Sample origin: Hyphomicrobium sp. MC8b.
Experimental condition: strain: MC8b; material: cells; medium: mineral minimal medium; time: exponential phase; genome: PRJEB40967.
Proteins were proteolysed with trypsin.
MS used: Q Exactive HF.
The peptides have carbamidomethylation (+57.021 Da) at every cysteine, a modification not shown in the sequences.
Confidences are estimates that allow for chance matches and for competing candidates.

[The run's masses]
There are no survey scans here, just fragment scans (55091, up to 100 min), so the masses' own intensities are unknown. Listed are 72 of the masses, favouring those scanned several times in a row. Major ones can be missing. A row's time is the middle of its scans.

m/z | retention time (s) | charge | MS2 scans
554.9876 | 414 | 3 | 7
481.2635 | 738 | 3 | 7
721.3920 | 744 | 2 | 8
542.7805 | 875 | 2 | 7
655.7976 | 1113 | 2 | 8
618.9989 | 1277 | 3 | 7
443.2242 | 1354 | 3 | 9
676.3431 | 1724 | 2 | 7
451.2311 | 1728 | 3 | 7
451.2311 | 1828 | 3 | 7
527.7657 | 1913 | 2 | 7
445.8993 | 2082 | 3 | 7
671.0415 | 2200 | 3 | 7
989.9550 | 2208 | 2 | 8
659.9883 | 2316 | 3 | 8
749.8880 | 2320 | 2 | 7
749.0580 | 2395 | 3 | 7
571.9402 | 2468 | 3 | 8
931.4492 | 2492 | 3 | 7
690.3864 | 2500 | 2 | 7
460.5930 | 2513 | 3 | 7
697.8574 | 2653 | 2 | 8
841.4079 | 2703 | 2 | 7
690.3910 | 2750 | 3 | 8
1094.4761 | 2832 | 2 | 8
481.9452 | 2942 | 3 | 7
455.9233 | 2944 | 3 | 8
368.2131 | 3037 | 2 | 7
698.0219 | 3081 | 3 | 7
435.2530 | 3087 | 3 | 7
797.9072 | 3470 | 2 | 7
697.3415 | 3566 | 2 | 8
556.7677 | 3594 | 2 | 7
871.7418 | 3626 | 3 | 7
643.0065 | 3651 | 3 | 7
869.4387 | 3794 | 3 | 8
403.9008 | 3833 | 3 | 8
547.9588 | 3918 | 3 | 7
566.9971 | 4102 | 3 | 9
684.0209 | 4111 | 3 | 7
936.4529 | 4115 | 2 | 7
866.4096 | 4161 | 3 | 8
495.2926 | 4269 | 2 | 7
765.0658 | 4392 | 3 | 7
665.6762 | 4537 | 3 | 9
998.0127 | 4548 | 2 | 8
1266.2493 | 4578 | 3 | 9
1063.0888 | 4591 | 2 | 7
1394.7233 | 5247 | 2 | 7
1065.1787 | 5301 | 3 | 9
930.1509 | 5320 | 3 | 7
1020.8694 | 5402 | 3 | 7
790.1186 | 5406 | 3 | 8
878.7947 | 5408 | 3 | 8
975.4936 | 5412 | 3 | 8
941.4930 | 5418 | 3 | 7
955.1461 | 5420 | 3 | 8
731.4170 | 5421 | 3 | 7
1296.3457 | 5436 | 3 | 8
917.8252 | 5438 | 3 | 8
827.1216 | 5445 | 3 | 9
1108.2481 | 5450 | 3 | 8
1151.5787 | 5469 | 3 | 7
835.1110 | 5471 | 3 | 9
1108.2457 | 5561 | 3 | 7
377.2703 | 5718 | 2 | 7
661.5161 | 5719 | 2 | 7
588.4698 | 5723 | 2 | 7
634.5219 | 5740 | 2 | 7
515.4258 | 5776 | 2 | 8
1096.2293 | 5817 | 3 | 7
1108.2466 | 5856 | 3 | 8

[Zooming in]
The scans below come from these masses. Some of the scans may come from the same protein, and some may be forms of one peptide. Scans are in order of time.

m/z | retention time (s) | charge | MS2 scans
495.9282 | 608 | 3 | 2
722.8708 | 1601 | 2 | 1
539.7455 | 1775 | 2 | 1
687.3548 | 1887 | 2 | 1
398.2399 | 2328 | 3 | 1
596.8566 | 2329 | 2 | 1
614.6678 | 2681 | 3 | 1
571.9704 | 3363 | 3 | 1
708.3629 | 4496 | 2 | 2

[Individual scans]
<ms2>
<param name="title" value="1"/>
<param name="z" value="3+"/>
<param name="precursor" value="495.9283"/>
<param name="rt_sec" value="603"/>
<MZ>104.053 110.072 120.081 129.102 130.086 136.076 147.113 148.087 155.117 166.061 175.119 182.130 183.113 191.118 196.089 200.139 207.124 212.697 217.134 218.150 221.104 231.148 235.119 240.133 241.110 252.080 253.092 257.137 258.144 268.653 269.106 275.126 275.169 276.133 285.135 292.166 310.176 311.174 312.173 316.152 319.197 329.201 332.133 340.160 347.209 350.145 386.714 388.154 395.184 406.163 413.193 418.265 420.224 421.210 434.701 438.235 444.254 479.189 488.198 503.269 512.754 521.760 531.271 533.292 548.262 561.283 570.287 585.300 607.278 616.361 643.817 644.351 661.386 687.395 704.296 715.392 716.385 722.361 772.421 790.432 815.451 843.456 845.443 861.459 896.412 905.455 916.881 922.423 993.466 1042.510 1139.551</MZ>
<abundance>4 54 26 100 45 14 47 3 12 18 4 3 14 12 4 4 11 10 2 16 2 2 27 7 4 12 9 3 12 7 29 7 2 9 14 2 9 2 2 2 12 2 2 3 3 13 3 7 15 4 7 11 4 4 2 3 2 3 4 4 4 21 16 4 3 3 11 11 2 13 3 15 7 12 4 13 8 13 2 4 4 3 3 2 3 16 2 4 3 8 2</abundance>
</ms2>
Peak assignments:
m/z 147.113: y1 +K
m/z 905.455: y8
m/z 1042.510: y9 +H
m/z 521.760: y9^2+
m/z 1139.551: y10 +P
m/z 570.287: y10^2+
m/z 643.817: y11^2+ +F
m/z 200.139: b2 +KA
m/z 347.209: b3 +F
m/z 444.254: b4 +P
m/z 129.102: y1-18
m/z 130.086: y1-17
m/z 258.144: y2-18
m/z 316.152: y3-17
m/z 512.754: y9-18^2+
m/z 561.283: y10-18^2+
m/z 182.130: b2-18
m/z 183.113: b2-17
m/z 329.201: b3-18
m/z 110.072: immonium H
m/z 120.081: immonium F
Proposed peptides: {"KAFPHSN[+0.9840]KEIGEK": "55%"}
Source protein: Phosphoenolpyruvate carboxylase (HYPDE_38928, N0BH48, Hyphomicrobium denitrificans), if the peptide is right

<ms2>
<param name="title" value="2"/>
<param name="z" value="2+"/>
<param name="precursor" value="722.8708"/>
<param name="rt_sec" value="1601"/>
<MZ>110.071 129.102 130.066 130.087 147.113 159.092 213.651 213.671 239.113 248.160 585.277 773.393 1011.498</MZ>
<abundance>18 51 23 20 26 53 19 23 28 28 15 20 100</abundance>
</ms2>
Peak assignments:
m/z 147.113: y1 +K
m/z 248.160: y2 +T
m/z 239.113: b2 +TH
m/z 1011.498: b8
m/z 129.102: y1-18
m/z 130.087: y1-17
m/z 110.071: immonium H
m/z 159.092: immonium W
Proposed peptides: {"THYRQPIDWTK": "90%"}
Source protein: Cysteine--tRNA ligase (cysS, N0B2X6, Hyphomicrobium denitrificans)

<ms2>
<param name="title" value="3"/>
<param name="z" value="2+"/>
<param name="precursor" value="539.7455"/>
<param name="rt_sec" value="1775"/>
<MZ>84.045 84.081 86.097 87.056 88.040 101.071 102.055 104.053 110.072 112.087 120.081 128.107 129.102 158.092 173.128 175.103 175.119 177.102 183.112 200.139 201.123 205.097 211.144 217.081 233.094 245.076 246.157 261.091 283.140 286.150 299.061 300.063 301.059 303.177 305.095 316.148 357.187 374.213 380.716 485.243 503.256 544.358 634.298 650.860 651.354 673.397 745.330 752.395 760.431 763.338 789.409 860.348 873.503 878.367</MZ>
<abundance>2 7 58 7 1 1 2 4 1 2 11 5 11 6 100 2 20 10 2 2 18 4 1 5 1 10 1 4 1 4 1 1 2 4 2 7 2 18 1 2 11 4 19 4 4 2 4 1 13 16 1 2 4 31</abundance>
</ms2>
Peak assignments:
m/z 175.119: y1 +R
m/z 246.157: y2 +A
m/z 303.177: y3 +G
m/z 374.213: y4 +A
m/z 503.256: y5 +E
m/z 634.298: y6 +M
m/z 763.338: y7 +E
m/z 878.367: y8 +D
m/z 201.123: b2 +SL
m/z 316.148: b3 +D
m/z 158.092: y1-17
m/z 286.150: y3-17
m/z 357.187: y4-17
m/z 485.243: y5-18
m/z 745.330: y7-18
m/z 860.348: y8-18
m/z 183.112: b2-18
m/z 173.128: a2
m/z 217.081: int. DE-28
m/z 233.094: int. EM-28
m/z 245.076: int. DE
m/z 261.091: int. EM
m/z 84.045: immonium E-18
m/z 86.097: immonium L/I
m/z 88.040: immonium D
m/z 102.055: immonium E
m/z 104.053: immonium M
m/z 112.087: immonium R-17
Proposed peptides: {"SLDEMEAGAR": "99%"}
Source protein: Cysteine--tRNA ligase (cysS, N0B2X6, Hyphomicrobium denitrificans)

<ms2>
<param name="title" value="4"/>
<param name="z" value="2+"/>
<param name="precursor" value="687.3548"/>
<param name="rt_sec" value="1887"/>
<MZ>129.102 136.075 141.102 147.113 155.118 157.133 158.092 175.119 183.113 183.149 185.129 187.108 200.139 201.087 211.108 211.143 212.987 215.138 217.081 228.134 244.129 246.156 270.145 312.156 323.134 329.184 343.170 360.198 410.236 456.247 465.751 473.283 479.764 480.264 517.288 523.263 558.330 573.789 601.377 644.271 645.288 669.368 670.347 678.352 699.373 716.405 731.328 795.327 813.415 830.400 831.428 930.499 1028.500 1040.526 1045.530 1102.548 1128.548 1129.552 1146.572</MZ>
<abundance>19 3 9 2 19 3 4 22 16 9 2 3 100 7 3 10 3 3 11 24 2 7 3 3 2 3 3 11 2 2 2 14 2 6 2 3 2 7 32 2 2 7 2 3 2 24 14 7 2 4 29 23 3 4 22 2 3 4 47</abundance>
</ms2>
Peak assignments:
m/z 175.119: y1 +R
m/z 246.156: y2 +A
m/z 360.198: y3 +N
m/z 473.283: y4 +I
m/z 601.377: y5 +K
m/z 716.405: y6 +D
m/z 831.428: y7 +D
m/z 930.499: y8 +V
m/z 465.751: y8^2+
m/z 1045.530: y9 +D
m/z 523.263: y9^2+
m/z 1146.572: y10 +T
m/z 573.789: y10^2+
m/z 228.134: b2 +NI
m/z 329.184: b3 +T
m/z 1128.548: b10
m/z 158.092: y1-17
m/z 343.170: y3-17
m/z 699.373: y6-17
m/z 813.415: y7-18
m/z 1028.500: y9-17
m/z 1129.552: y10-17
m/z 211.108: b2-17
m/z 312.156: b3-17
m/z 200.139: a2
m/z 678.352: precursor-18^2+
m/z 215.138: int. IT
m/z 217.081: int. TD
m/z 244.129: int. DK
Proposed peptides: {"NITDVDDKINAR": "99%"}
Source protein: Cysteine--tRNA ligase (cysS, N0B2X6, Hyphomicrobium denitrificans)

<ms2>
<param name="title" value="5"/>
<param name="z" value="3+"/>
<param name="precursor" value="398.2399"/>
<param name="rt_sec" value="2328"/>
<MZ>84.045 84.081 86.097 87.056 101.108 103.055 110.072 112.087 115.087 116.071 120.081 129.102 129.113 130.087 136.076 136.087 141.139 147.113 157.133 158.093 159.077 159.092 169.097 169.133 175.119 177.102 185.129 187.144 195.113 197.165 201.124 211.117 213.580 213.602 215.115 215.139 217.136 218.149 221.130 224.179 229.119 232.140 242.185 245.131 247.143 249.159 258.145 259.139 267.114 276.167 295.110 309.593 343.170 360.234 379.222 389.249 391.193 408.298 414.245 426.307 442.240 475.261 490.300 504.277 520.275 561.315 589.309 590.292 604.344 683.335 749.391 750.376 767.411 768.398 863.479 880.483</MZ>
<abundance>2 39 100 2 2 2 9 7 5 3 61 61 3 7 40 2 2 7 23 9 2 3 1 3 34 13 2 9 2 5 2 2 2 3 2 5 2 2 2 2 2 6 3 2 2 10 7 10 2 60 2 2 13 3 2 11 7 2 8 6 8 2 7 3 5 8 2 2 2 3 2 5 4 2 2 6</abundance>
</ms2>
Peak assignments:
m/z 175.119: y1 +R
m/z 276.167: y2 +T
m/z 389.249: y3 +L
m/z 490.300: y4 +T
m/z 604.344: y5 +N
m/z 767.411: y6 +Y
m/z 880.483: y7 +L
m/z 185.129: b2 +AL
m/z 426.307: b4 +KL
m/z 158.093: y1-17
m/z 259.139: y2-17
m/z 749.391: y6-18
m/z 750.376: y6-17
m/z 863.479: y7-17
m/z 408.298: b4-18
m/z 157.133: a2
m/z 187.144: int. TL-28
m/z 215.139: int. TL
m/z 242.185: int. LK
m/z 84.081: immonium K-17
m/z 86.097: immonium L/I
m/z 87.056: immonium N
m/z 101.108: immonium K
m/z 112.087: immonium R-17
m/z 129.113: immonium R
m/z 136.076: immonium Y
Proposed peptides: {"ALKLYNTLTR": "99%"}
Source protein: Cysteine--tRNA ligase (cysS, N0B2X6, Hyphomicrobium denitrificans)

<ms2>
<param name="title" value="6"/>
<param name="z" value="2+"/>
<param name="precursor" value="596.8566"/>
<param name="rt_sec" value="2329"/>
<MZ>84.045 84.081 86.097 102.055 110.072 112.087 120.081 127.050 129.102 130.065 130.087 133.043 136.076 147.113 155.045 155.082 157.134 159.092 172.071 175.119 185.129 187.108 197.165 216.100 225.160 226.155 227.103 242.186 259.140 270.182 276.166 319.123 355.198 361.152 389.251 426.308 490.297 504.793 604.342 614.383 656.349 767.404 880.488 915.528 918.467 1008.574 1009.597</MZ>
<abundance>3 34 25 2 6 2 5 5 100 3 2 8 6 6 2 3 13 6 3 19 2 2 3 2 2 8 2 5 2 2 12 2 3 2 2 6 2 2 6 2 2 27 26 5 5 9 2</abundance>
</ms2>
The same neutral mass as scan 5, at another charge and at about the same time. The peaks in common include scan 5's b4, y1, y2, y3, y4, y5, y6 and y7.
Peak assignments:
m/z 175.119: y1 +R
m/z 276.166: y2 +T
m/z 389.251: y3 +L
m/z 490.297: y4 +T
m/z 604.342: y5 +N
m/z 767.404: y6 +Y
m/z 880.488: y7 +L
m/z 1008.574: y8 +K
m/z 504.793: y8^2+
m/z 185.129: b2 +AL
m/z 426.308: b4 +KL
m/z 259.140: y2-17
m/z 157.134: a2
m/z 242.186: int. LK
m/z 84.081: immonium K-17
m/z 86.097: immonium L/I
m/z 112.087: immonium R-17
m/z 136.076: immonium Y
Proposed peptides: {"ALKLYNTLTR": "99%"}
Source protein: Cysteine--tRNA ligase (cysS, N0B2X6, Hyphomicrobium denitrificans)

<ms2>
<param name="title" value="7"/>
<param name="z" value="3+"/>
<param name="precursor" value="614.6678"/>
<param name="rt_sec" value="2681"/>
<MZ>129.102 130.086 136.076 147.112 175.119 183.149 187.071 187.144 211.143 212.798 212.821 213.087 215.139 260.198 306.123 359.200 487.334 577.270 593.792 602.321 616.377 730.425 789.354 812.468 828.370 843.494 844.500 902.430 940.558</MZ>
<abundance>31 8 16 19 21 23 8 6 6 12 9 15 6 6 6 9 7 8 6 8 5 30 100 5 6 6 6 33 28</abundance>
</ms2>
Peak assignments: none made
Proposed peptides: no peptide assigned

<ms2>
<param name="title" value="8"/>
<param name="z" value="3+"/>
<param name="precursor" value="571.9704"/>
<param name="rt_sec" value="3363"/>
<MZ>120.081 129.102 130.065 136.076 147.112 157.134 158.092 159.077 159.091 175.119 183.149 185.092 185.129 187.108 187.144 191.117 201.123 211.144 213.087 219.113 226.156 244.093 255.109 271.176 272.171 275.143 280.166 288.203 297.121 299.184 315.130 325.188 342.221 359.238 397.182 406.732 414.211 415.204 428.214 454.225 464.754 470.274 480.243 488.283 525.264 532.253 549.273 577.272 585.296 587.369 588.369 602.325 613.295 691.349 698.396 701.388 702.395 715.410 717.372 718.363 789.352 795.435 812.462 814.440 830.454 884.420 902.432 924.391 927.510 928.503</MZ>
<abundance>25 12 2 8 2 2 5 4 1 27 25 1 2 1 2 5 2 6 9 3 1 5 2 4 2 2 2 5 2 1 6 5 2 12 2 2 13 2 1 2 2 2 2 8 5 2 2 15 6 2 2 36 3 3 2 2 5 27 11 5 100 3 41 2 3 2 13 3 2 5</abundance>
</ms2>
Peak assignments: none made
Proposed peptides: unidentified

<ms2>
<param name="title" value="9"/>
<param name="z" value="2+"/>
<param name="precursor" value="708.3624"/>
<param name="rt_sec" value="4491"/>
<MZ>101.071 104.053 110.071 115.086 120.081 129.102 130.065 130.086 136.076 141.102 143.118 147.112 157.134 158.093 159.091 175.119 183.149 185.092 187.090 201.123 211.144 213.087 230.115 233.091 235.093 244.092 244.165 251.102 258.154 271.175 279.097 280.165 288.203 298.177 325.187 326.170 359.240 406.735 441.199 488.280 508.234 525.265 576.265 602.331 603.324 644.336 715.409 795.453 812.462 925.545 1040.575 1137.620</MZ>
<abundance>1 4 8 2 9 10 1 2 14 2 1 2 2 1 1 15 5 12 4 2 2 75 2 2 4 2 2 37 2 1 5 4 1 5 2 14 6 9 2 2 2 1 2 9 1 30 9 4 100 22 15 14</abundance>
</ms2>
Peak assignments: none made
Proposed peptides: none found

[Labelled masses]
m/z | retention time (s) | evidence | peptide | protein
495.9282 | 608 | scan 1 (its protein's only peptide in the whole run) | KAFPHSN[+0.9840]KEIGEK (uncertain) | Phosphoenolpyruvate carboxylase (N0BH48), if the peptide is right (rests on one peptide)
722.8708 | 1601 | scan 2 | THYRQPIDWTK | cysS
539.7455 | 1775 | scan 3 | SLDEMEAGAR | cysS
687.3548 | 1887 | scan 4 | NITDVDDKINAR | cysS
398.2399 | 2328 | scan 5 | ALKLYNTLTR | cysS
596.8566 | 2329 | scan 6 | ALKLYNTLTR | cysS
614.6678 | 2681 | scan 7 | unknown | -
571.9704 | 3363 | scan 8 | unknown | -
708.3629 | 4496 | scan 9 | unknown | -

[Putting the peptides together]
- Scans 2, 3, 4, 5 and 6: 4 peptides of Cysteine--tRNA ligase (cysS, N0B2X6, Hyphomicrobium denitrificans). These scans cover residues 21-30, 88-99, 192-201 and 334-344 of its 488 residues.